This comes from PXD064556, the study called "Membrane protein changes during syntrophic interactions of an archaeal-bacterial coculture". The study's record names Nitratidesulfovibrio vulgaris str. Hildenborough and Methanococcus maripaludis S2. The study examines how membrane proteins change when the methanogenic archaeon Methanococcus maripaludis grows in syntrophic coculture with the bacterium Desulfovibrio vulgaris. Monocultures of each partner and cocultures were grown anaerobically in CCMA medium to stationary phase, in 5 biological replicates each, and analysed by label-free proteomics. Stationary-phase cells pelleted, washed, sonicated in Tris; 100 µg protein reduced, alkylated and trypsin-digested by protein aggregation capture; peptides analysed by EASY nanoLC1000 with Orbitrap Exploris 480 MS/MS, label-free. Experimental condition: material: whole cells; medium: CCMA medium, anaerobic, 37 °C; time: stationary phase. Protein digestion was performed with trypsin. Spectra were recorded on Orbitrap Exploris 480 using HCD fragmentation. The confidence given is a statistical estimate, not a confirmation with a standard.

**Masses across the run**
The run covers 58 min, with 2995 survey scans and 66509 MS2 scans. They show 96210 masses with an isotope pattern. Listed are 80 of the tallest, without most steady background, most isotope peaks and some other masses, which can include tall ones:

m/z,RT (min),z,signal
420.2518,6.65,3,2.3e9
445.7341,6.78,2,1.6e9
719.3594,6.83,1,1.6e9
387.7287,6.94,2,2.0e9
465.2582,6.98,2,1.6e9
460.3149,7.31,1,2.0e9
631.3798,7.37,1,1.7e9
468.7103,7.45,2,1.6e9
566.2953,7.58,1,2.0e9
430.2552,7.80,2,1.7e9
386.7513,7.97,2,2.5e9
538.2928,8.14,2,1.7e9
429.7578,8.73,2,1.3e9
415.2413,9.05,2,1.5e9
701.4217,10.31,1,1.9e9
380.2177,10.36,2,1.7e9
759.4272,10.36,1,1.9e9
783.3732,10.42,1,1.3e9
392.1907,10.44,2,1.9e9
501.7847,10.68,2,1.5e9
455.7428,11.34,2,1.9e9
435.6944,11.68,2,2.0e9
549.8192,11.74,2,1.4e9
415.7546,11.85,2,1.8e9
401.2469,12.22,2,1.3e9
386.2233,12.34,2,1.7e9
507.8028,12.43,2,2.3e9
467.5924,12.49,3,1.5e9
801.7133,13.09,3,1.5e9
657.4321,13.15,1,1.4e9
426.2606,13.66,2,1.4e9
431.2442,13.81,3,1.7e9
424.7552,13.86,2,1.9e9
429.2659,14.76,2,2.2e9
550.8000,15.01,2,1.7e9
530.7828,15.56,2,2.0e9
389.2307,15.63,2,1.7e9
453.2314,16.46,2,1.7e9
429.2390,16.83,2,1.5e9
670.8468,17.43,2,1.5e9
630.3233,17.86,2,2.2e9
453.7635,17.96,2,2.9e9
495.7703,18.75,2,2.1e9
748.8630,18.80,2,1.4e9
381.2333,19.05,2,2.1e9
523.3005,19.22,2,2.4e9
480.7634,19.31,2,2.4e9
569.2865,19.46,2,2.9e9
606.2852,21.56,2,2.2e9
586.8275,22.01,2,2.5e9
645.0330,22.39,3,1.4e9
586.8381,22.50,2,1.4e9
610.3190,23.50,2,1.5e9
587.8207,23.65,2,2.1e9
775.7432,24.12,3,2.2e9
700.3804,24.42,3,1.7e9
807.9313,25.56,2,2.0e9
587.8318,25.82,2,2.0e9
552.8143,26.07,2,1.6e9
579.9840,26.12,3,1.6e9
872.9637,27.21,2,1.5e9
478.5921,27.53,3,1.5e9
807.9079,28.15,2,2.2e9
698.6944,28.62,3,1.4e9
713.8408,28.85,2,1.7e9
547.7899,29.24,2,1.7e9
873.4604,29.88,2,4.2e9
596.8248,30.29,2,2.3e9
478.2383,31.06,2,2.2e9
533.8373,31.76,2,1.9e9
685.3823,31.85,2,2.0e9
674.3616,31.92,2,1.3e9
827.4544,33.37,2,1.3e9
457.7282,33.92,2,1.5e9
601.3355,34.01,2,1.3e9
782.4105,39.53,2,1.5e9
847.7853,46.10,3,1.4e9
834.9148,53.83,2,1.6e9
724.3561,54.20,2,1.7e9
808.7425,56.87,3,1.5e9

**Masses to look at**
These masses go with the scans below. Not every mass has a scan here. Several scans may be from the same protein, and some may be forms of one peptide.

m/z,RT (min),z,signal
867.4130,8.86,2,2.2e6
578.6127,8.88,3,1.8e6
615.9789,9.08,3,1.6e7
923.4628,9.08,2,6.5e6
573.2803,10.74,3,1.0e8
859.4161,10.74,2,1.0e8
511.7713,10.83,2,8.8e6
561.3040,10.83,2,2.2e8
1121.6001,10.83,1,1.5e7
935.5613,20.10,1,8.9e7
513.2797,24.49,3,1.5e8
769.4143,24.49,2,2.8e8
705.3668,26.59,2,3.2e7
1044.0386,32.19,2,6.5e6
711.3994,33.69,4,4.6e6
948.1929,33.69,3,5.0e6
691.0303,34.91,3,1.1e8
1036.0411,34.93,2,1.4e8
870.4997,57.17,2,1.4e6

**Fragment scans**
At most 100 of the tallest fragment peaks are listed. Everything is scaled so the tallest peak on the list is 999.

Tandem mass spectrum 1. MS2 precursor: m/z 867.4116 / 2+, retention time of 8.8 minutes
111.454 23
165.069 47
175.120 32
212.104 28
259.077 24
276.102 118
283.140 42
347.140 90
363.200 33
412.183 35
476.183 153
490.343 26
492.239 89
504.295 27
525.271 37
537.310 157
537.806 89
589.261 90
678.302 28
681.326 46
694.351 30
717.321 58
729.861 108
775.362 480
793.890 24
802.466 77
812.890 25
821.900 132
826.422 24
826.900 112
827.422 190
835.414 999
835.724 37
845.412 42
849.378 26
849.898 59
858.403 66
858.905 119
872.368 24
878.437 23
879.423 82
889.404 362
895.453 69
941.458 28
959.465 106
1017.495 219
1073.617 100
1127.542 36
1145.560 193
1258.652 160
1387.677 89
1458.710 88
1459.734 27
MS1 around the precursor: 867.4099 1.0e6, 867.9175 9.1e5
Peak identities: 175.120 y(1) +R, 363.200 y(3) +TS, 492.239 y(4) +E, 678.302 y(6) +GE, 775.362 y(7) +P, 889.404 y(8) +N, 1017.495 y(9) +K, 1145.560 y(10) +Q, 1258.652 y(11) +L, 1387.677 y(12) +E, 694.351 y(12)^2, 1458.710 y(13) +A, 729.861 y(13)^2, 793.890 y(14)^2 +Q, 276.102 b(2) +M[Oxidation]Q, 347.140 b(3) +A, 476.183 b(4) +E, 589.261 b(5) +L, 717.321 b(6) +Q, 845.412 b(7) +K, 959.465 b(8) +N, 872.368 y(8)-NH3, 1127.542 y(10)-H2O, 212.104 b(2)-CH4SO, 259.077 b(2)-NH3, 283.140 b(3)-CH4SO, 412.183 b(4)-CH4SO, 525.271 b(5)-CH4SO, 827.422 b(7)-H2O, 941.458 b(8)-H2O, 835.414 parent-CH4SO^2, 858.403 parent-H2O^2, 858.905 parent-NH3^2
Top hit: M[Oxidation]QAELQKNPGEETSR (confident)
Source protein: Lipoprotein, putative (DVU_1537, Q72BU7, Nitratidesulfovibrio vulgaris)

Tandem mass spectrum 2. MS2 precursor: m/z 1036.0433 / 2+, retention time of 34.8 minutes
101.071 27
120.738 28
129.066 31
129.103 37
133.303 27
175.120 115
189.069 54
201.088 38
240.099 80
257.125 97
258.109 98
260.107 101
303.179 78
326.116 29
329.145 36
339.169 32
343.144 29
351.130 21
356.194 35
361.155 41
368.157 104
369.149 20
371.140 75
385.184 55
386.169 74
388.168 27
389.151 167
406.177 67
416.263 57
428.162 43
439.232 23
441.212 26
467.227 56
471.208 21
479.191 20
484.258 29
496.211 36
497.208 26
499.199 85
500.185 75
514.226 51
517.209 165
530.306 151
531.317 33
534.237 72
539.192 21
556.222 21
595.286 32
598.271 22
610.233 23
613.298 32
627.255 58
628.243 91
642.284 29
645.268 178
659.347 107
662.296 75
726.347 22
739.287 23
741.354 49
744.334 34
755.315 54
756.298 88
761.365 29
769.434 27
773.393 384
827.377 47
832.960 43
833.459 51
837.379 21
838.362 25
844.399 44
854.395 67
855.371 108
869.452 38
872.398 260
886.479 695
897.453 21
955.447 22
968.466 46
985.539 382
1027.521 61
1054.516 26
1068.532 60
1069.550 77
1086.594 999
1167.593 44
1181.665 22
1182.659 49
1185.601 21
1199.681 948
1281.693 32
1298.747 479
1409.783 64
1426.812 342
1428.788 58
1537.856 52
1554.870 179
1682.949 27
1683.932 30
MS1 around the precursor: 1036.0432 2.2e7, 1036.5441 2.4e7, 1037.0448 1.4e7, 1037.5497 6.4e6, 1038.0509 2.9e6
Peak identities: 175.120 y(1) +R, 303.179 y(2) +Q, 416.263 y(3) +L, 530.306 y(4) +N, 659.347 y(5) +E, 773.393 y(6) +N, 886.479 y(7) +L, 985.539 y(8) +V, 1086.594 y(9) +T, 1199.681 y(10) +I, 1298.747 y(11) +V, 1426.812 y(12) +Q, 1554.870 y(13) +Q, 189.069 b(2) +MG, 260.107 b(3) +A, 389.151 b(4) +E, 517.209 b(5) +Q, 645.268 b(6) +Q, 872.398 b(8) +QV, 1185.601 b(11) +ITV, 869.452 y(7)-NH3, 1181.665 y(10)-H2O, 1182.659 y(10)-NH3, 1409.783 y(12)-NH3, 832.960 y(14)-H2O^2, 833.459 y(14)-NH3^2, 371.140 b(4)-H2O, 499.199 b(5)-H2O, 500.185 b(5)-NH3, 627.255 b(6)-H2O, 628.243 b(6)-NH3, 755.315 b(7)-H2O, 756.298 b(7)-NH3, 855.371 b(8)-NH3, 1167.593 b(11)-H2O, 361.155 a(4), 844.399 a(8), 1027.521 parent-NH3^2, 129.066 int(GA), 201.088 int(AE), 240.099 int(EQ-H2O), 257.125 int(QQ), 258.109 int(EQ), 329.145 int(AEQ), 356.194 int(QQV), 368.157 int(EQQ-H2O), 385.184 int(QQQ), 386.169 int(EQQ), 514.226 int(EQQQ), 101.071 immonium Q
Top hit: MGAEQQQVITVLNENLQR (confident)
Source protein: Lipoprotein, putative (DVU_1537, Q72BU7, Nitratidesulfovibrio vulgaris)

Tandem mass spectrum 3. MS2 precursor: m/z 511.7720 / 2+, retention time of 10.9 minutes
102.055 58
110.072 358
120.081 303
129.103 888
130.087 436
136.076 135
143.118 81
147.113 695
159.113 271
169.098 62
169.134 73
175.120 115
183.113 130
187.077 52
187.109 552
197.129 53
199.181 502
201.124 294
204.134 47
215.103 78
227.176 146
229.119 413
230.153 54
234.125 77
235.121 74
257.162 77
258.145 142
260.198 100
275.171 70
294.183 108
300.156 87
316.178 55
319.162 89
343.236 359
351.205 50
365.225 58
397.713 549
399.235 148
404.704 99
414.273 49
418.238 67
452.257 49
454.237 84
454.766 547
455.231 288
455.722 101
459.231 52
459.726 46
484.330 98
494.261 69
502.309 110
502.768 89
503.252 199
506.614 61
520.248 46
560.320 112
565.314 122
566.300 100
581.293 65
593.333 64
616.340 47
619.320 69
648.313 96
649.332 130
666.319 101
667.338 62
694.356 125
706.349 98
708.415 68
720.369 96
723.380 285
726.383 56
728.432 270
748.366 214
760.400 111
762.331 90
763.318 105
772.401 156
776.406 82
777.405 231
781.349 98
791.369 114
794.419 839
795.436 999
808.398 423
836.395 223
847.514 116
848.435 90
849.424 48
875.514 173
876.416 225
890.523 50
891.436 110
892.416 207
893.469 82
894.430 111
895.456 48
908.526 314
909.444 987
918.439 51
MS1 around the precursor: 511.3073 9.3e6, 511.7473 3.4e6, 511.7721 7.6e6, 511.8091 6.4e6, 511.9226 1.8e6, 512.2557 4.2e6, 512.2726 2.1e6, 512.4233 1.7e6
Peak identities: 147.113 y(1) +K, 275.171 y(2) +Q, 560.320 y(4) +RE, 723.380 y(5) +Y, 794.419 y(6) +A, 397.713 y(6)^2, 909.444 y(7) +D, 455.231 y(7)^2, 229.119 b(2) +LD, 300.156 b(3) +A, 619.320 b(5) +YR, 748.366 b(6) +E, 876.416 b(7) +Q, 129.103 y(1)-H2O, 130.087 y(1)-NH3, 257.162 y(2)-H2O, 258.145 y(2)-NH3, 706.349 y(5)-NH3, 776.406 y(6)-H2O, 891.436 y(7)-H2O, 892.416 y(7)-NH3, 201.124 a(2), 720.369 a(6), 848.435 a(7), 502.768 parent-H2O^2, 503.252 parent-NH3^2, 102.055 immonium E, 136.076 immonium Y
Top hit: LDAYREQK (confident)
Source protein: Lipoprotein, putative (DVU_1537, Q72BU7, Nitratidesulfovibrio vulgaris)

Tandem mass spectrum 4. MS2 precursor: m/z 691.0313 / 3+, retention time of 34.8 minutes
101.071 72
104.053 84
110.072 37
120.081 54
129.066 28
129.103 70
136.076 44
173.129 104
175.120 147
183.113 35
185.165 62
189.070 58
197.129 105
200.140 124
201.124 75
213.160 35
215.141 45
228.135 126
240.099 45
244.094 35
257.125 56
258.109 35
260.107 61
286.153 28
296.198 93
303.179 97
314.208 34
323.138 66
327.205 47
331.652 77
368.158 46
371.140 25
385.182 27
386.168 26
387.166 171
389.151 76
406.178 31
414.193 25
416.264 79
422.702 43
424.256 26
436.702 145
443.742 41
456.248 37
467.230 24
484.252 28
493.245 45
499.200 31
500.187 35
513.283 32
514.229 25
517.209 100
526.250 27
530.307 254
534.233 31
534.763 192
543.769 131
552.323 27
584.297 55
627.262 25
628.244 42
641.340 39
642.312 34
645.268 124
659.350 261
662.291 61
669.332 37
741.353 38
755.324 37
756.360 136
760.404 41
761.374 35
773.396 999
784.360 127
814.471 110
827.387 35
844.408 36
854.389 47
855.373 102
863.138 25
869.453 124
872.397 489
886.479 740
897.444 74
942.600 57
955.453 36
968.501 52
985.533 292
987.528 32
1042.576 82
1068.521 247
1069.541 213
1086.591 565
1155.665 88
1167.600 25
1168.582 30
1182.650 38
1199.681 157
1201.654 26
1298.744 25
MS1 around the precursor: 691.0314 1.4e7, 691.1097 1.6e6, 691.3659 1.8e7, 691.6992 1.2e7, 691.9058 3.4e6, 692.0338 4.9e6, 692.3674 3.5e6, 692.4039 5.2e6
Same neutral mass as scan 2, in a different charge state and at about the same time. The peaks in common include scan 2's y(3), y(4), y(5), y(6), y(7), y(9), y(10) and y(11).
Peak identities: 175.120 y(1) +R, 303.179 y(2) +Q, 416.264 y(3) +L, 530.307 y(4) +N, 659.350 y(5) +E, 773.396 y(6) +N, 886.479 y(7) +L, 443.742 y(7)^2, 1086.591 y(9) +TV, 1199.681 y(10) +I, 1298.744 y(11) +V, 189.070 b(2) +MG, 260.107 b(3) +A, 389.151 b(4) +E, 517.209 b(5) +Q, 645.268 b(6) +Q, 872.397 b(8) +QV, 286.153 y(2)-NH3, 513.283 y(4)-NH3, 641.340 y(5)-H2O, 756.360 y(6)-NH3, 869.453 y(7)-NH3, 1182.650 y(10)-NH3, 371.140 b(4)-H2O, 499.200 b(5)-H2O, 500.187 b(5)-NH3, 627.262 b(6)-H2O, 628.244 b(6)-NH3, 755.324 b(7)-H2O, 854.389 b(8)-H2O, 855.373 b(8)-NH3, 1068.521 b(10)-H2O, 1168.582 b(11)-NH3, 129.066 int(GA), 173.129 int(TV-CO), 183.113 int(TV-H2O), 185.165 int(VI-CO), 197.129 int(IT-H2O), 200.140 int(QV-CO), 201.124 int(TV), 213.160 int(VI), 215.141 int(IT), 228.135 int(QV), 240.099 int(EQ-H2O), 244.094 int(NE), 257.125 int(QQ), 258.109 int(EQ), 296.198 int(VIT-H2O), 314.208 int(VIT), 327.205 int(VLN), 368.158 int(EQQ-H2O), 385.182 int(QQQ), 386.168 int(EQQ), 456.248 int(VLNE), 484.252 int(QQQV), 514.229 int(EQQQ), 101.071 immonium Q, 104.053 immonium M
Top hit: MGAEQQQVITVLNENLQR (confident)
Source protein: Lipoprotein, putative (DVU_1537, Q72BU7, Nitratidesulfovibrio vulgaris)

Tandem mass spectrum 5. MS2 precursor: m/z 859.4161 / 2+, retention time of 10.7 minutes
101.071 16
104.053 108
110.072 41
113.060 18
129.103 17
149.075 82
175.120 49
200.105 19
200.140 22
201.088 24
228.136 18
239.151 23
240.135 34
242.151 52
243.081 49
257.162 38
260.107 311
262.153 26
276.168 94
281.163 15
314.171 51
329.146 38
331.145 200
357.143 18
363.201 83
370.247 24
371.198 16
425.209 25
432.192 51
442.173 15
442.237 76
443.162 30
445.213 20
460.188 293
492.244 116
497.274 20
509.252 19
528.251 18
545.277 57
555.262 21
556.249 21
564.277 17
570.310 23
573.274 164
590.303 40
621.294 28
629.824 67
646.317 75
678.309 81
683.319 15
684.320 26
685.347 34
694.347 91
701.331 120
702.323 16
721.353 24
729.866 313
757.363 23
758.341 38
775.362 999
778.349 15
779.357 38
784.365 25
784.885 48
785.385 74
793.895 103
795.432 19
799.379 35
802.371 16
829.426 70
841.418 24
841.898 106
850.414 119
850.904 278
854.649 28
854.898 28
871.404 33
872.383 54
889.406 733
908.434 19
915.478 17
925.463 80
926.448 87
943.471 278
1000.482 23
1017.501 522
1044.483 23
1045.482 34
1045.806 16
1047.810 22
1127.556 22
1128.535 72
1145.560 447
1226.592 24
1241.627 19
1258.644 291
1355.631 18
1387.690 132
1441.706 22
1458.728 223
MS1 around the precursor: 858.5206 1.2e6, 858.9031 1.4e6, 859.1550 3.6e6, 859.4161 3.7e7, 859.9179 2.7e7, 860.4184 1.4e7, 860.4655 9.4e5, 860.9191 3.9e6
Relative to scan 1, the neutral mass is about 15.99 Da lighter. The peaks in common include scan 1's y(9), y(10), y(11), y(12), y(12)^2, y(13), y(13)^2 and y(14)^2. Shifted by that mass: scan 1's b(2) to 260.107, b(3) to 331.145, b(4) to 460.188, b(5) to 573.274, b(6) to 701.331.
Peak identities: 175.120 y(1) +R, 262.153 y(2) +S, 363.201 y(3) +T, 492.244 y(4) +E, 678.309 y(6) +GE, 775.362 y(7) +P, 889.406 y(8) +N, 1017.501 y(9) +K, 509.252 y(9)^2, 1145.560 y(10) +Q, 1258.644 y(11) +L, 629.824 y(11)^2, 1387.690 y(12) +E, 694.347 y(12)^2, 1458.728 y(13) +A, 729.866 y(13)^2, 793.895 y(14)^2 +Q, 260.107 b(2) +MQ, 331.145 b(3) +A, 460.188 b(4) +E, 573.274 b(5) +L, 701.331 b(6) +Q, 829.426 b(7) +K, 943.471 b(8) +N, 1226.592 b(11) +PGE, 1355.631 b(12) +E, 758.341 y(7)-NH3, 872.383 y(8)-NH3, 1000.482 y(9)-NH3, 1127.556 y(10)-H2O, 1128.535 y(10)-NH3, 564.277 y(10)-H2O^2, 1241.627 y(11)-NH3, 685.347 y(12)-H2O^2, 1441.706 y(13)-NH3, 721.353 y(13)-NH3^2, 784.885 y(14)-H2O^2, 785.385 y(14)-NH3^2, 243.081 b(2)-NH3, 442.173 b(4)-H2O, 443.162 b(4)-NH3, 555.262 b(5)-H2O, 556.249 b(5)-NH3, 683.319 b(6)-H2O, 925.463 b(8)-H2O, 926.448 b(8)-NH3, 432.192 a(4), 545.277 a(5), 915.478 a(8), 850.414 parent-H2O^2, 850.904 parent-NH3^2, 200.105 int(QA), 201.088 int(AE), 242.151 int(LQ), 257.162 int(QK), 314.171 int(AEL), 329.146 int(QAE), 370.247 int(LQK), 101.071 immonium Q, 104.053 immonium M
Top hit: MQAELQKNPGEETSR (confident)
Source protein: Lipoprotein, putative (DVU_1537, Q72BU7, Nitratidesulfovibrio vulgaris)

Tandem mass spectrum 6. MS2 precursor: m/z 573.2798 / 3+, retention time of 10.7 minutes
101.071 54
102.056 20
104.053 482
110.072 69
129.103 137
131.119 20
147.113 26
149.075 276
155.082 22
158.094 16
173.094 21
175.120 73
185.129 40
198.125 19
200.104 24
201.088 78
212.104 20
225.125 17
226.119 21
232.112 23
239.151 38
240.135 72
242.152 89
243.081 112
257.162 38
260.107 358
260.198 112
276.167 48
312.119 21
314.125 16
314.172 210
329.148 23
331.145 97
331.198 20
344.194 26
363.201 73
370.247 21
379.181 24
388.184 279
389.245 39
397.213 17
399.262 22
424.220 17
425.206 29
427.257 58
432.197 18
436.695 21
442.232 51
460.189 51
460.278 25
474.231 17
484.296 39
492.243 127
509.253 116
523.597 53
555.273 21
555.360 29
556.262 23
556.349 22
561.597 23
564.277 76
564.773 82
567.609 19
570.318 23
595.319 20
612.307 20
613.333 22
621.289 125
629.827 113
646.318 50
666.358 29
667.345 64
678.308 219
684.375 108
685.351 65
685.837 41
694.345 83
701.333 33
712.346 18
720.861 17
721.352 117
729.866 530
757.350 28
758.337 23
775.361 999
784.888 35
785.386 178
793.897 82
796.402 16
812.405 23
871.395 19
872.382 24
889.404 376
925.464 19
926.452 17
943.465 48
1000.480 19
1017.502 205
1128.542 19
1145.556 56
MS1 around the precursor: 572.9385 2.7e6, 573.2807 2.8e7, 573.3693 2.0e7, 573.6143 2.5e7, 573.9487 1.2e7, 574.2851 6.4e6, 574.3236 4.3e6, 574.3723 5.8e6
The same neutral mass as scan 5, at another charge and at about the same time. Shared peaks include that scan's y(8), y(9), y(9)^2, y(10), y(11)^2, y(12)^2, y(13)^2 and y(14)^2.
Peak identities: 175.120 y(1) +R, 363.201 y(3) +TS, 492.243 y(4) +E, 621.289 y(5) +E, 678.308 y(6) +G, 775.361 y(7) +P, 388.184 y(7)^2, 889.404 y(8) +N, 1017.502 y(9) +K, 509.253 y(9)^2, 1145.556 y(10) +Q, 629.827 y(11)^2 +L, 694.345 y(12)^2 +E, 729.866 y(13)^2 +A, 793.897 y(14)^2 +Q, 260.107 b(2) +MQ, 331.145 b(3) +A, 460.189 b(4) +E, 701.333 b(6) +LQ, 943.465 b(8) +KN, 158.094 y(1)-NH3, 474.231 y(4)-H2O, 757.350 y(7)-H2O, 758.337 y(7)-NH3, 379.181 y(7)-H2O^2, 871.395 y(8)-H2O, 872.382 y(8)-NH3, 436.695 y(8)-NH3^2, 1000.480 y(9)-NH3, 1128.542 y(10)-NH3, 564.277 y(10)-H2O^2, 564.773 y(10)-NH3^2, 685.351 y(12)-H2O^2, 685.837 y(12)-NH3^2, 720.861 y(13)-H2O^2, 721.352 y(13)-NH3^2, 784.888 y(14)-H2O^2, 785.386 y(14)-NH3^2, 243.081 b(2)-NH3, 812.405 b(7)-NH3, 925.464 b(8)-H2O, 926.452 b(8)-NH3, 232.112 a(2), 567.609 parent-NH3^3, 155.082 int(PG), 173.094 int(AE-CO), 200.104 int(QA), 201.088 int(AE), 212.104 int(NP), 242.152 int(LQ), 257.162 int(QK), 314.172 int(AEL), 329.148 int(QAE), 370.247 int(LQK), 442.232 int(QAEL), 101.071 immonium Q, 102.056 immonium E, 104.053 immonium M
Top hit: MQAELQKNPGEETSR (confident)
Source protein: Lipoprotein, putative (DVU_1537, Q72BU7, Nitratidesulfovibrio vulgaris)

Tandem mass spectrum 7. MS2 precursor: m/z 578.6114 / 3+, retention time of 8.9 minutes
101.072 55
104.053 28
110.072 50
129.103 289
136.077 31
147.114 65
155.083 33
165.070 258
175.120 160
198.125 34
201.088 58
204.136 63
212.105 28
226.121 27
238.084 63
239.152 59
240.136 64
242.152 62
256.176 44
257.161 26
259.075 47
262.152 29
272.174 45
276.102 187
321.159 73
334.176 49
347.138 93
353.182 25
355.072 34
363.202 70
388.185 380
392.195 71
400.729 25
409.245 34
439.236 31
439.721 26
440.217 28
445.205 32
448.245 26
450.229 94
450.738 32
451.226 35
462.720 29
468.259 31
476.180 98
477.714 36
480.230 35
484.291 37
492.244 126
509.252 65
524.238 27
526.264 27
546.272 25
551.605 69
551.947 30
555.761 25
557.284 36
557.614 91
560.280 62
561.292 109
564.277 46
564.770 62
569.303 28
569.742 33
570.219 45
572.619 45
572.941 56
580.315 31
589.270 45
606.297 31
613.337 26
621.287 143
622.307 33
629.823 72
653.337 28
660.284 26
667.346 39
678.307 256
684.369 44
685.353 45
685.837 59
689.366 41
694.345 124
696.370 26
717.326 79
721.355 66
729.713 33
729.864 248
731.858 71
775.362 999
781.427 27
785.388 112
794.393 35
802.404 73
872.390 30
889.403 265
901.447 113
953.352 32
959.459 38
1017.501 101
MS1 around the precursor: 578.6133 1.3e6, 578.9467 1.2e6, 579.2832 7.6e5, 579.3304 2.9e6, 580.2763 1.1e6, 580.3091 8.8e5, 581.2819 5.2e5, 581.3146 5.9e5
Same neutral mass as scan 1, at another charge and at about the same time. Recurring here: that scan's y(3), y(4), y(6), y(7), y(8), y(9), y(12)^2 and y(13)^2.
Peak identities: 175.120 y(1) +R, 262.152 y(2) +S, 363.202 y(3) +T, 492.244 y(4) +E, 621.287 y(5) +E, 678.307 y(6) +G, 775.362 y(7) +P, 388.185 y(7)^2, 889.403 y(8) +N, 445.205 y(8)^2, 1017.501 y(9) +K, 509.252 y(9)^2, 629.823 y(11)^2 +LQ, 694.345 y(12)^2 +E, 729.864 y(13)^2 +A, 276.102 b(2) +M[Oxidation]Q, 347.138 b(3) +A, 476.180 b(4) +E, 589.270 b(5) +L, 717.326 b(6) +Q, 959.459 b(8) +KN, 480.230 b(8)^2, 872.390 y(8)-NH3, 564.277 y(10)-H2O^2, 564.770 y(10)-NH3^2, 685.837 y(12)-NH3^2, 721.355 y(13)-NH3^2, 785.388 y(14)-NH3^2, 212.105 b(2)-CH4SO, 259.075 b(2)-NH3, 781.427 b(7)-CH4SO, 572.941 parent-NH3^3, 155.083 int(PG), 201.088 int(AE), 242.152 int(LQ), 257.161 int(QK), 468.259 int(QKNP), 484.291 int(LQKN), 101.072 immonium Q, 104.053 immonium M
Top hit: M[Oxidation]QAELQKNPGEETSR (confident)
Source protein: Lipoprotein, putative (DVU_1537, Q72BU7, Nitratidesulfovibrio vulgaris)

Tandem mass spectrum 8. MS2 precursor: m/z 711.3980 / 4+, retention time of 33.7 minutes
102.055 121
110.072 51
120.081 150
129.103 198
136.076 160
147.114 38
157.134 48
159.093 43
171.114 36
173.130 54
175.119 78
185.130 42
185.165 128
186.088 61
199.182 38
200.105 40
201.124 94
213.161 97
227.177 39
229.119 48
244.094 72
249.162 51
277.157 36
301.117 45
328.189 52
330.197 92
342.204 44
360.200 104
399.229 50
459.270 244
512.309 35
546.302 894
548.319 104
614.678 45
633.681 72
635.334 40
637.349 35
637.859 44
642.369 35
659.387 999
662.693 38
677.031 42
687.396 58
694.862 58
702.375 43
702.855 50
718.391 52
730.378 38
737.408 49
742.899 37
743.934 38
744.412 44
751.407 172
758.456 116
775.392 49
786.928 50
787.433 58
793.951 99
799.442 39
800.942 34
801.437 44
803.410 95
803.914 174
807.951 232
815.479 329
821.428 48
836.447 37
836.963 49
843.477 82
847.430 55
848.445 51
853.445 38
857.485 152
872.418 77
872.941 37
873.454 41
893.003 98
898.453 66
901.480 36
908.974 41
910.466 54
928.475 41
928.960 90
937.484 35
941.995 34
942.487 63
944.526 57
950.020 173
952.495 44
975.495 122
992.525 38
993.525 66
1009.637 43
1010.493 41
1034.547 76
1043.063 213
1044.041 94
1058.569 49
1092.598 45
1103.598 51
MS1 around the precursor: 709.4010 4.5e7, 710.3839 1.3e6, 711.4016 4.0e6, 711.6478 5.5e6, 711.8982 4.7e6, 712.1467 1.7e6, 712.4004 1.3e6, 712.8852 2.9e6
Peak identities: 175.119 y(1) +R, 360.200 y(3) +NA, 459.270 y(4) +V, 546.302 y(5) +S, 659.387 y(6) +L, 330.197 y(6)^2, 758.456 y(7) +V, 815.479 y(8) +G, 944.526 y(9) +E, 1058.569 y(10) +N, 213.161 b(2) +VL, 328.189 b(3) +D, 399.229 b(4) +A, 718.391 b(6) +YR, 847.430 b(7) +E, 975.495 b(8) +Q, 1103.598 b(9) +K, 637.349 b(11)^2 +GL, 694.862 b(12)^2 +D, 751.407 b(13)^2 +L, 807.951 b(14)^2 +I, 857.485 b(15)^2 +V, 893.003 b(16)^2 +A, 950.020 b(17)^2 +N, 633.681 b(17)^3, 1043.063 b(19)^2 +EG, 1092.598 b(20)^2 +V, 642.369 y(6)-NH3, 742.899 b(13)-NH3^2, 799.442 b(14)-NH3^2, 1034.547 b(19)-NH3^2, 185.165 a(2), 171.114 int(GL), 173.130 int(LS-CO), 186.088 int(AN), 199.182 int(LI-CO), 201.124 int(LS), 227.177 int(LI), 229.119 int(LD), 244.094 int(NE), 301.117 int(NEG), 342.204 int(LDL), 102.055 immonium E, 136.076 immonium Y
Top hit: VLDAYREQKGLDLIVANEGVLSVNAR (confident)
Source protein: Lipoprotein, putative (DVU_1537, Q72BU7, Nitratidesulfovibrio vulgaris)

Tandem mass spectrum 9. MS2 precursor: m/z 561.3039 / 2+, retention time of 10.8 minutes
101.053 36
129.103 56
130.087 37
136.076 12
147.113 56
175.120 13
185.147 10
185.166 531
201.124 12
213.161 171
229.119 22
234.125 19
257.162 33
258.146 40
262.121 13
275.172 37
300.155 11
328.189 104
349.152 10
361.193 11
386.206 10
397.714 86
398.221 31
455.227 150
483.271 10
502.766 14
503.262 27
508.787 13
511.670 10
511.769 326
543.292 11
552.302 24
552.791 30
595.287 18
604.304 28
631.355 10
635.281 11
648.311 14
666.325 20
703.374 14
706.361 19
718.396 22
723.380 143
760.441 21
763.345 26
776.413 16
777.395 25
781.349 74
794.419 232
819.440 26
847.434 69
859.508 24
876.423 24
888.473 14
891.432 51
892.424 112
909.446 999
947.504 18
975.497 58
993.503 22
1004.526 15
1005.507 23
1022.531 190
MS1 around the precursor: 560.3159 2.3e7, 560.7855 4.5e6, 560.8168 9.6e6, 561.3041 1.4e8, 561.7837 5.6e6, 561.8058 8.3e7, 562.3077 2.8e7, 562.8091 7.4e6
Compared with scan 3, the neutral mass is about 99.06 Da heavier. The two peak together, so the shorter may have broken off the longer in the ion source. The peaks in common include scan 3's y(1), y(2), y(5), y(6), y(6)^2, y(7) and y(7)^2. Moved by the same mass: scan 3's b(2) to 328.189 (b(3) here), b(5) to 718.396 (b(6) here), b(6) to 847.434 (b(7) here), b(7) to 975.497 (b(8) here).
Peak identities: 147.113 y(1) +K, 275.172 y(2) +Q, 723.380 y(5) +YRE, 794.419 y(6) +A, 397.714 y(6)^2, 909.446 y(7) +D, 455.227 y(7)^2, 1022.531 y(8) +L, 511.769 y(8)^2, 213.161 b(2) +VL, 328.189 b(3) +D, 718.396 b(6) +AYR, 847.434 b(7) +E, 975.497 b(8) +Q, 129.103 y(1)-H2O, 130.087 y(1)-NH3, 257.162 y(2)-H2O, 258.146 y(2)-NH3, 386.206 y(3)-H2O, 543.292 y(4)-NH3, 706.361 y(5)-NH3, 776.413 y(6)-H2O, 777.395 y(6)-NH3, 891.432 y(7)-H2O, 892.424 y(7)-NH3, 1004.526 y(8)-H2O, 1005.507 y(8)-NH3, 502.766 y(8)-H2O^2, 185.166 a(2), 819.440 a(7), 947.504 a(8), 552.302 parent-H2O^2, 552.791 parent-NH3^2, 201.124 int(LD-CO), 229.119 int(LD), 300.155 int(LDA), 136.076 immonium Y
Top hit: VLDAYREQK (confident)
Source protein: Lipoprotein, putative (DVU_1537, Q72BU7, Nitratidesulfovibrio vulgaris)
Looks chimeric with: AYNAVTPSSGR/2 at m/z 561.78, with 175.120 y(1), 349.152 b(3), 503.262 y(5), 604.304 y(6), 703.374 y(7)

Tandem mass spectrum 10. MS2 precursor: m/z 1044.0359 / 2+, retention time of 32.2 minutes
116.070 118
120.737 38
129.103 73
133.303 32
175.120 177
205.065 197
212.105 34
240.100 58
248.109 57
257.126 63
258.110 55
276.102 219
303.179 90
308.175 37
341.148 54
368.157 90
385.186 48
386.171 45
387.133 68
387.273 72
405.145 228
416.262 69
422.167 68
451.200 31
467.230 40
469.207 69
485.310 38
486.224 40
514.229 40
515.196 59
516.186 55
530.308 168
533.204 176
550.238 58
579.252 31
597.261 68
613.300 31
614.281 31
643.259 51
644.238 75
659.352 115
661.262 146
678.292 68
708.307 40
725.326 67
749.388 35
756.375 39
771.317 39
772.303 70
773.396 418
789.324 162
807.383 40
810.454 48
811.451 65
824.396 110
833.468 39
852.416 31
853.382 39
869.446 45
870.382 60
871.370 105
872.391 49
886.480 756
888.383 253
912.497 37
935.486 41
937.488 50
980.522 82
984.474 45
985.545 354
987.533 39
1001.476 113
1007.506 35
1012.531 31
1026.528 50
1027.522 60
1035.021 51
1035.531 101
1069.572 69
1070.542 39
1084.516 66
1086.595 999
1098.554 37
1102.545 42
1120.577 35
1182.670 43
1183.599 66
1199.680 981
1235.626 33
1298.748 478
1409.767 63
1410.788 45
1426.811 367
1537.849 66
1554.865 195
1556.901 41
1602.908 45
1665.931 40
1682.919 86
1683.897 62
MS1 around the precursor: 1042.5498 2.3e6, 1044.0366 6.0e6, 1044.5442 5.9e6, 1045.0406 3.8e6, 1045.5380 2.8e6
Against scan 4, the neutral mass is about 15.99 Da heavier. Shared peaks include scan 4's y(3), y(4), y(5), y(6), y(7), y(9), y(10) and y(11). Moved by the same mass: scan 4's b(4) to 405.145, b(5) to 533.204, b(6) to 661.262, b(8) to 888.383.
Peak identities: 175.120 y(1) +R, 303.179 y(2) +Q, 416.262 y(3) +L, 530.308 y(4) +N, 659.352 y(5) +E, 773.396 y(6) +N, 886.480 y(7) +L, 985.545 y(8) +V, 1086.595 y(9) +T, 1199.680 y(10) +I, 1298.748 y(11) +V, 1426.811 y(12) +Q, 1554.865 y(13) +Q, 1682.919 y(14) +Q, 205.065 b(2) +M[Oxidation]G, 276.102 b(3) +A, 405.145 b(4) +E, 533.204 b(5) +Q, 661.262 b(6) +Q, 789.324 b(7) +Q, 888.383 b(8) +V, 1001.476 b(9) +I, 869.446 y(7)-NH3, 1069.572 y(9)-NH3, 1537.849 y(13)-NH3, 212.105 b(3)-CH4SO, 341.148 b(4)-CH4SO, 387.133 b(4)-H2O, 469.207 b(5)-CH4SO, 515.196 b(5)-H2O, 597.261 b(6)-CH4SO, 643.259 b(6)-H2O, 644.238 b(6)-NH3, 725.326 b(7)-CH4SO, 771.317 b(7)-H2O, 772.303 b(7)-NH3, 824.396 b(8)-CH4SO, 870.382 b(8)-H2O, 871.370 b(8)-NH3, 1084.516 b(10)-H2O, 248.109 a(3), 1035.021 parent-H2O^2, 1035.531 parent-NH3^2, 240.100 int(EQ-H2O), 257.126 int(QQ), 258.110 int(EQ), 368.157 int(EQQ-H2O), 385.186 int(QQQ), 386.171 int(EQQ), 514.229 int(EQQQ)
Top hit: M[Oxidation]GAEQQQVITVLNENLQR (confident)
Source protein: Lipoprotein, putative (DVU_1537, Q72BU7, Nitratidesulfovibrio vulgaris)

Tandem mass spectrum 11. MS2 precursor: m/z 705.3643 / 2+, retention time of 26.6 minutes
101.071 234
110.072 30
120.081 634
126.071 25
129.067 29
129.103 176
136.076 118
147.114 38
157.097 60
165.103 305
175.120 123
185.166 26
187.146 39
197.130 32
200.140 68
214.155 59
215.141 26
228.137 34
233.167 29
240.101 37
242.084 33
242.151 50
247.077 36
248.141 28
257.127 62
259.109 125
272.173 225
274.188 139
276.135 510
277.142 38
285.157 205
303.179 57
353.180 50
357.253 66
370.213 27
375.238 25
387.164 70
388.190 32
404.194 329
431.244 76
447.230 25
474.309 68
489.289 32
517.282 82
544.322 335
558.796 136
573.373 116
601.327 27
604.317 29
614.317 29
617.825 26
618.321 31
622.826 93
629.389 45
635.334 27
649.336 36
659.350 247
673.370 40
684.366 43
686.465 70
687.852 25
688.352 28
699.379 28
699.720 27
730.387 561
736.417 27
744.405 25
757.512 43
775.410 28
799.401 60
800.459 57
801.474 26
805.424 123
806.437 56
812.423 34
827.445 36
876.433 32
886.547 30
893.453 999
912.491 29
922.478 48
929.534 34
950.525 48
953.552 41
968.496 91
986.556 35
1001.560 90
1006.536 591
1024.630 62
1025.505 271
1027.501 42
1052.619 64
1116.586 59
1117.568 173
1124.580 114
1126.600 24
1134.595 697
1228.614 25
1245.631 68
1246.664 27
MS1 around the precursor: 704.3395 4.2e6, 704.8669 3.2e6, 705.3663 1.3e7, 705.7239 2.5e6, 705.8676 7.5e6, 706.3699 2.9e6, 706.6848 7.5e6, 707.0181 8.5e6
Peak identities: 175.120 y(1) +R, 303.179 y(2) +Q, 544.322 y(4) +LQ, 659.350 y(5) +D, 730.387 y(6) +A, 893.453 y(7) +Y, 447.230 y(7)^2, 1006.536 y(8) +L, 1134.595 y(9) +Q, 276.135 b(2) +FQ, 404.194 b(3) +Q, 517.282 b(4) +L, 876.433 y(7)-NH3, 1116.586 y(9)-H2O, 1117.568 y(9)-NH3, 558.796 y(9)-H2O^2, 1245.631 y(10)-NH3, 622.826 y(10)-H2O^2, 259.109 b(2)-NH3, 387.164 b(3)-NH3, 248.141 a(2), 214.155 int(QL-CO), 242.151 int(QL), 257.127 int(QQ), 101.071 immonium Q, 120.081 immonium F, 136.076 immonium Y
Top hit: FQQLYADLQQR (confident)
Source protein: Lipoprotein, putative (DVU_1537, Q72BU7, Nitratidesulfovibrio vulgaris)

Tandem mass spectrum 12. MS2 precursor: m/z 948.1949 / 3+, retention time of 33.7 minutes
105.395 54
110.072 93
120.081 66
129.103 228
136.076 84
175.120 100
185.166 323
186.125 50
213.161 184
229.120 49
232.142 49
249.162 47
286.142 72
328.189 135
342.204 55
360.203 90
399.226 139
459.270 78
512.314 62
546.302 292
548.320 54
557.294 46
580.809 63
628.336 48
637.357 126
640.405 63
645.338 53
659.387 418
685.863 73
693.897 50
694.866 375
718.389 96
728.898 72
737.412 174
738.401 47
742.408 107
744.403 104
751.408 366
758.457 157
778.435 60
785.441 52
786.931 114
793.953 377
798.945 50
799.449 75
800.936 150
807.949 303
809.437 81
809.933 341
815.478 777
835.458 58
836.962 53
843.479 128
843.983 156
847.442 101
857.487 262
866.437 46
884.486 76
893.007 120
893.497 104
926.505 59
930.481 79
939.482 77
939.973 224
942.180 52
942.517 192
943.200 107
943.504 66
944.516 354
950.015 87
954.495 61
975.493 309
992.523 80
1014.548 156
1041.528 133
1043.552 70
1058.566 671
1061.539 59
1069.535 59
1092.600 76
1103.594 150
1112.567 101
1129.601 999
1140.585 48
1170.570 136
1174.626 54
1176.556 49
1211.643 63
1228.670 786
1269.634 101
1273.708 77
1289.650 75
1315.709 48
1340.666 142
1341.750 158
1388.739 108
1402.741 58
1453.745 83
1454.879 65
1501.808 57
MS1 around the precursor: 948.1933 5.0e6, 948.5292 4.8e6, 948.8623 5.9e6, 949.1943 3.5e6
Same neutral mass as scan 8, in a different charge state and at about the same time. The peaks in common include that scan's y(3), y(4), y(5), y(6), y(7), y(8), y(9) and y(10).
Peak identities: 175.120 y(1) +R, 360.203 y(3) +NA, 459.270 y(4) +V, 546.302 y(5) +S, 659.387 y(6) +L, 758.457 y(7) +V, 815.478 y(8) +G, 944.516 y(9) +E, 1058.566 y(10) +N, 1129.601 y(11) +A, 1228.670 y(12) +V, 1341.750 y(13) +I, 785.441 y(15)^2 +DL, 1315.709 y(24)^2, 213.161 b(2) +VL, 328.189 b(3) +D, 399.226 b(4) +A, 718.389 b(6) +YR, 847.442 b(7) +E, 975.493 b(8) +Q, 1103.594 b(9) +K, 580.809 b(10)^2 +G, 1273.708 b(11) +L, 637.357 b(11)^2, 1388.739 b(12) +D, 694.866 b(12)^2, 1501.808 b(13) +L, 751.408 b(13)^2, 807.949 b(14)^2 +I, 857.487 b(15)^2 +V, 893.007 b(16)^2 +A, 950.015 b(17)^2 +N, 1014.548 b(18)^2 +E, 1092.600 b(20)^2 +GV, 926.505 y(9)-H2O, 1041.528 y(10)-NH3, 1112.567 y(11)-NH3, 1211.643 y(12)-NH3, 685.863 b(12)-H2O^2, 742.408 b(13)-H2O^2, 798.945 b(14)-H2O^2, 884.486 b(16)-NH3^2, 185.166 a(2), 942.180 parent-H2O^3, 942.517 parent-NH3^3, 186.125 int(KG), 229.120 int(LD), 286.142 int(GLD), 342.204 int(LDL), 136.076 immonium Y, 799.449 b(14)-H2O^2 iso1
Top hit: VLDAYREQKGLDLIVANEGVLSVNAR (confident)
Source protein: Lipoprotein, putative (DVU_1537, Q72BU7, Nitratidesulfovibrio vulgaris)

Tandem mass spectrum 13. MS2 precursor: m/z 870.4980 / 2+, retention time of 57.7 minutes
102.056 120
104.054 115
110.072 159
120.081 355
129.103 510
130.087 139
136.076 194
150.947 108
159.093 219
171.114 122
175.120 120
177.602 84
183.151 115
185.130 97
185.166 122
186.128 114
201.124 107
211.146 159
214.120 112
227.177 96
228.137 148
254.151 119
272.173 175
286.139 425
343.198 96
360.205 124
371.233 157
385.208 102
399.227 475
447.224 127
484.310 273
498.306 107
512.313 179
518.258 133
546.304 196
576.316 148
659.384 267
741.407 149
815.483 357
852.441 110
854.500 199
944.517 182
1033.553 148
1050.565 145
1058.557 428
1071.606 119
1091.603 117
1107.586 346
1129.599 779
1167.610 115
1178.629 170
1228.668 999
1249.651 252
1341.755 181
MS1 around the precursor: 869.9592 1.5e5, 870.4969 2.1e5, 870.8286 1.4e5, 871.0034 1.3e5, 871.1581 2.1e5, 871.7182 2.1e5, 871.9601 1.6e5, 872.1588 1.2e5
Against scan 12, this peptide measures about 1102.58 Da lighter. Recurring here: scan 12's y(5), y(6), y(8), y(9), y(10), y(11), y(12) and y(13). Moved by the same mass: that scan's b(13) to 399.227 (b(4) here).
Peak identities: 175.120 y(1) +R, 360.205 y(3) +NA, 546.304 y(5) +SV, 659.384 y(6) +L, 815.483 y(8) +GV, 944.517 y(9) +E, 1058.557 y(10) +N, 1129.599 y(11) +A, 1228.668 y(12) +V, 1341.755 y(13) +I, 171.114 b(2) +GL, 286.139 b(3) +D, 399.227 b(4) +L, 512.313 b(5) +I, 371.233 a(4), 201.124 int(LS), 214.120 int(VN), 227.177 int(LI), 102.056 immonium E
Top hit: GLDLIVANEGVLSVNAR (fairly confident)
Source protein: Lipoprotein, putative (DVU_1537, Q72BU7, Nitratidesulfovibrio vulgaris)

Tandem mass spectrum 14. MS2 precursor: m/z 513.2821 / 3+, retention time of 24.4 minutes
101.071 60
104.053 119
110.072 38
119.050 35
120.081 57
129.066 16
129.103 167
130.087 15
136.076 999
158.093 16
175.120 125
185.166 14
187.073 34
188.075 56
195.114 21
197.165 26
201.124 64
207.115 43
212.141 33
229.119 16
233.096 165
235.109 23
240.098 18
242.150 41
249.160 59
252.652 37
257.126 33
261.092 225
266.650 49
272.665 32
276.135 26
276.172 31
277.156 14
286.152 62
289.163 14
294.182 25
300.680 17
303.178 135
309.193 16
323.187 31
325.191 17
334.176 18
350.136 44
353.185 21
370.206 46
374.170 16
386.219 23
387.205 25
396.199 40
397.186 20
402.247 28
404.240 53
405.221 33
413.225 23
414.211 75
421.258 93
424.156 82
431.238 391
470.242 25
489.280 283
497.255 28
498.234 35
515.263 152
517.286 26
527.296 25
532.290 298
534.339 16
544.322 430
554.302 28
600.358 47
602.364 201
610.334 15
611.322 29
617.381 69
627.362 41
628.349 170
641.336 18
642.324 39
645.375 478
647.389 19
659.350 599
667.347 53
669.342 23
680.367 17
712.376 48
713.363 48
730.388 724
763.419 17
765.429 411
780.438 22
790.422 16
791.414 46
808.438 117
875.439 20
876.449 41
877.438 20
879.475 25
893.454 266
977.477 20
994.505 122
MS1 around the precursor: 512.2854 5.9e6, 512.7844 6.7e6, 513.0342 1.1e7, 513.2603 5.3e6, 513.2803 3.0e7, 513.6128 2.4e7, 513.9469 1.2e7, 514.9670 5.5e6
Relative to scan 11, the neutral mass is about 128.11 Da heavier. The peaks in common include scan 11's y(1), y(2), y(4), y(5), y(6) and y(7).
Peak identities: 175.120 y(1) +R, 303.178 y(2) +Q, 431.238 y(3) +Q, 544.322 y(4) +L, 272.665 y(4)^2, 659.350 y(5) +D, 730.388 y(6) +A, 893.454 y(7) +Y, 276.172 b(2) +KF, 532.290 b(4) +QQ, 266.650 b(4)^2, 645.375 b(5) +L, 323.187 b(5)^2, 808.438 b(6) +Y, 879.475 b(7) +A, 994.505 b(8) +D, 554.302 b(9)^2 +L, 158.093 y(1)-NH3, 286.152 y(2)-NH3, 413.225 y(3)-H2O, 414.211 y(3)-NH3, 527.296 y(4)-NH3, 641.336 y(5)-H2O, 642.324 y(5)-NH3, 712.376 y(6)-H2O, 713.363 y(6)-NH3, 875.439 y(7)-H2O, 386.219 b(3)-H2O, 387.205 b(3)-NH3, 515.263 b(4)-NH3, 627.362 b(5)-H2O, 628.349 b(5)-NH3, 790.422 b(6)-H2O, 791.414 b(6)-NH3, 977.477 b(8)-NH3, 617.381 a(5), 187.073 int(AD), 201.124 int(DL-CO), 207.115 int(YA-CO), 229.119 int(DL), 235.109 int(YA), 242.150 int(QL), 249.160 int(LY-CO), 257.126 int(QQ), 276.135 int(FQ), 277.156 int(LY), 350.136 int(YAD), 101.071 immonium Q, 120.081 immonium F, 136.076 immonium Y
Top hit: KFQQLYADLQQR (fairly confident)
Source protein: Lipoprotein, putative (DVU_1537, Q72BU7, Nitratidesulfovibrio vulgaris)

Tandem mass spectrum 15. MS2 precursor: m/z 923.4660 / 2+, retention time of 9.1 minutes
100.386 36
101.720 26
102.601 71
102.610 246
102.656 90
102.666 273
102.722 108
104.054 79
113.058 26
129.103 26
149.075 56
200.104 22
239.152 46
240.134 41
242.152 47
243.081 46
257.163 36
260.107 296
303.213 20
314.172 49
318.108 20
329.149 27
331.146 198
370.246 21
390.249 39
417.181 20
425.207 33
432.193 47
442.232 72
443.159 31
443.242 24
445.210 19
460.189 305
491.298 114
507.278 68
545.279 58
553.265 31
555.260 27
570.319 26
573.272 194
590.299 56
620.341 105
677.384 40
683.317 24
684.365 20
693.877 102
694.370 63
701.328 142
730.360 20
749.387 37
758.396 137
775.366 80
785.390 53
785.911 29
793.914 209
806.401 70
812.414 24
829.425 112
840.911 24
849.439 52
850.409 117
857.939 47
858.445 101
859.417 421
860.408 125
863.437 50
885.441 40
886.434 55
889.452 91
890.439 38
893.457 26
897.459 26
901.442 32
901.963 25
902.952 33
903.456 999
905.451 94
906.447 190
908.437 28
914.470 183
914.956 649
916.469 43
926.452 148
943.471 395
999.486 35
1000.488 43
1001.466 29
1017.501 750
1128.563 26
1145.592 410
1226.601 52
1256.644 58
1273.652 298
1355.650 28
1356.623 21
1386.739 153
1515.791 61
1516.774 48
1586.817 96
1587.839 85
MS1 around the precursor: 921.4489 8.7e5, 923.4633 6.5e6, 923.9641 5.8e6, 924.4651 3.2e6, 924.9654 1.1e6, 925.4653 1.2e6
Relative to scan 5, this peptide measures about 128.10 Da heavier. The peaks in common include that scan's b(3), b(4), b(5), b(6), b(7), b(8), b(11) and b(12). Shifted by that mass: that scan's y(1) to 303.213 (y(2) here), y(2) to 390.249 (y(3) here), y(3) to 491.298 (y(4) here), y(4) to 620.341 (y(5) here), y(6) to 806.401 (y(7) here).
Peak identities: 303.213 y(2) +RK, 390.249 y(3) +S, 491.298 y(4) +T, 620.341 y(5) +E, 749.387 y(6) +E, 806.401 y(7) +G, 903.456 y(8) +P, 1017.501 y(9) +N, 1145.592 y(10) +K, 1273.652 y(11) +Q, 1386.739 y(12) +L, 693.877 y(12)^2, 1515.791 y(13) +E, 758.396 y(13)^2, 1586.817 y(14) +A, 793.914 y(14)^2, 857.939 y(15)^2 +Q, 260.107 b(2) +MQ, 331.146 b(3) +A, 460.189 b(4) +E, 573.272 b(5) +L, 701.328 b(6) +Q, 829.425 b(7) +K, 943.471 b(8) +N, 1226.601 b(11) +PGE, 1355.650 b(12) +E, 850.409 b(15)^2 +TSR, 129.103 y(1)-H2O, 885.441 y(8)-H2O, 886.434 y(8)-NH3, 999.486 y(9)-H2O, 1000.488 y(9)-NH3, 1128.563 y(10)-NH3, 1256.644 y(11)-NH3, 785.390 y(14)-NH3^2, 849.439 y(15)-NH3^2, 243.081 b(2)-NH3, 443.159 b(4)-NH3, 555.260 b(5)-H2O, 683.317 b(6)-H2O, 926.452 b(8)-NH3, 432.193 a(4), 545.279 a(5), 914.470 parent-H2O^2, 914.956 parent-NH3^2, 200.104 int(QA), 242.152 int(LQ), 257.163 int(QK), 314.172 int(AEL), 329.149 int(QAE), 370.246 int(LQK), 442.232 int(QAEL), 104.054 immonium M
Top hit: MQAELQKNPGEETSRK (confident)
Source protein: Lipoprotein, putative (DVU_1537, Q72BU7, Nitratidesulfovibrio vulgaris)

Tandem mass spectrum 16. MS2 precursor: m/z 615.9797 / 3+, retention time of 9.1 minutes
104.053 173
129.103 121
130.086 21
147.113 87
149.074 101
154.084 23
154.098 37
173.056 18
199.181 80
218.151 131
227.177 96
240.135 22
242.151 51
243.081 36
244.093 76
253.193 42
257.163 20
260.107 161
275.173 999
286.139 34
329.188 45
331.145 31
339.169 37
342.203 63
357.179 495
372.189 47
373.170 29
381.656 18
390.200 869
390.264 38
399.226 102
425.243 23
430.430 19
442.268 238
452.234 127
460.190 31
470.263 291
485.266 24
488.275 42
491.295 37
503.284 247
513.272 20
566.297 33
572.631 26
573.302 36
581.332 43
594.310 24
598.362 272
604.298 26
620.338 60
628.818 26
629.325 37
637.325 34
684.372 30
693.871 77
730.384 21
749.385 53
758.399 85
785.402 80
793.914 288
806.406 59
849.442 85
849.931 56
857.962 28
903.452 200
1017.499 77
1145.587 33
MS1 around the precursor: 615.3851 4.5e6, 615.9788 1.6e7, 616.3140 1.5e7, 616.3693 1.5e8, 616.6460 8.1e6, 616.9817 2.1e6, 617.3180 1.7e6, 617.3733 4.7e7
Same neutral mass as scan 15, at another charge and at about the same time. Recurring here: scan 15's y(6), y(7), y(8), y(9), y(10), y(12)^2, y(13)^2 and y(14)^2.
Peak identities: 147.113 y(1) +K, 491.295 y(4) +TSR, 620.338 y(5) +E, 749.385 y(6) +E, 806.406 y(7) +G, 903.452 y(8) +P, 452.234 y(8)^2, 1017.499 y(9) +N, 1145.587 y(10) +K, 573.302 y(10)^2, 637.325 y(11)^2 +Q, 693.871 y(12)^2 +L, 758.399 y(13)^2 +E, 793.914 y(14)^2 +A, 260.107 b(2) +MQ, 331.145 b(3) +A, 460.190 b(4) +E, 129.103 y(1)-H2O, 130.086 y(1)-NH3, 628.818 y(11)-NH3^2, 785.402 y(14)-NH3^2, 849.442 y(15)-NH3^2, 243.081 b(2)-NH3, 104.053 immonium M, 629.325 y(11)-NH3^2 iso1
Top hit: MQAELQKNPGEETSRK (confident)
Source protein: Lipoprotein, putative (DVU_1537, Q72BU7, Nitratidesulfovibrio vulgaris)

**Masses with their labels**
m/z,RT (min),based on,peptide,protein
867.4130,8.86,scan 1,M[Oxidation]QAELQKNPGEETSR,"Lipoprotein, putative (Q72BU7)"
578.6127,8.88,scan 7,M[Oxidation]QAELQKNPGEETSR,"Lipoprotein, putative (Q72BU7)"
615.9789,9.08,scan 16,MQAELQKNPGEETSRK,"Lipoprotein, putative (Q72BU7)"
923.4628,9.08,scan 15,MQAELQKNPGEETSRK,"Lipoprotein, putative (Q72BU7)"
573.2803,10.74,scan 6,MQAELQKNPGEETSR,"Lipoprotein, putative (Q72BU7)"
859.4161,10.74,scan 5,MQAELQKNPGEETSR,"Lipoprotein, putative (Q72BU7)"
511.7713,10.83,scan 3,LDAYREQK,"Lipoprotein, putative (Q72BU7)"
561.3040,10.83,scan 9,VLDAYREQK,"Lipoprotein, putative (Q72BU7)"
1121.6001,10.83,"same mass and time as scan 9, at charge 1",VLDAYREQK,"Lipoprotein, putative (Q72BU7)"
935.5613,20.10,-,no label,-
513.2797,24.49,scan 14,KFQQLYADLQQR,"Lipoprotein, putative (Q72BU7)"
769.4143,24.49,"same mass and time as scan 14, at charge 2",KFQQLYADLQQR,"Lipoprotein, putative (Q72BU7)"
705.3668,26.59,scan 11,FQQLYADLQQR,"Lipoprotein, putative (Q72BU7)"
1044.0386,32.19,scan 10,M[Oxidation]GAEQQQVITVLNENLQR,"Lipoprotein, putative (Q72BU7)"
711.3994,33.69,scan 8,VLDAYREQKGLDLIVANEGVLSVNAR,"Lipoprotein, putative (Q72BU7)"
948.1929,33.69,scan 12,VLDAYREQKGLDLIVANEGVLSVNAR,"Lipoprotein, putative (Q72BU7)"
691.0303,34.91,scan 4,MGAEQQQVITVLNENLQR,"Lipoprotein, putative (Q72BU7)"
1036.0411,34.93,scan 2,MGAEQQQVITVLNENLQR,"Lipoprotein, putative (Q72BU7)"
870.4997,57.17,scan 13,GLDLIVANEGVLSVNAR,"Lipoprotein, putative (Q72BU7)"

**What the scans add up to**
- Scans 1, 2, 3, 4, 5, 6, 7, 8, 9, 10, 11, 12, 13, 14, 15 and 16: 9 peptides of Lipoprotein, putative (DVU_1537, Q72BU7, Nitratidesulfovibrio vulgaris). These scans cover residues 65-135 of its 188 residues.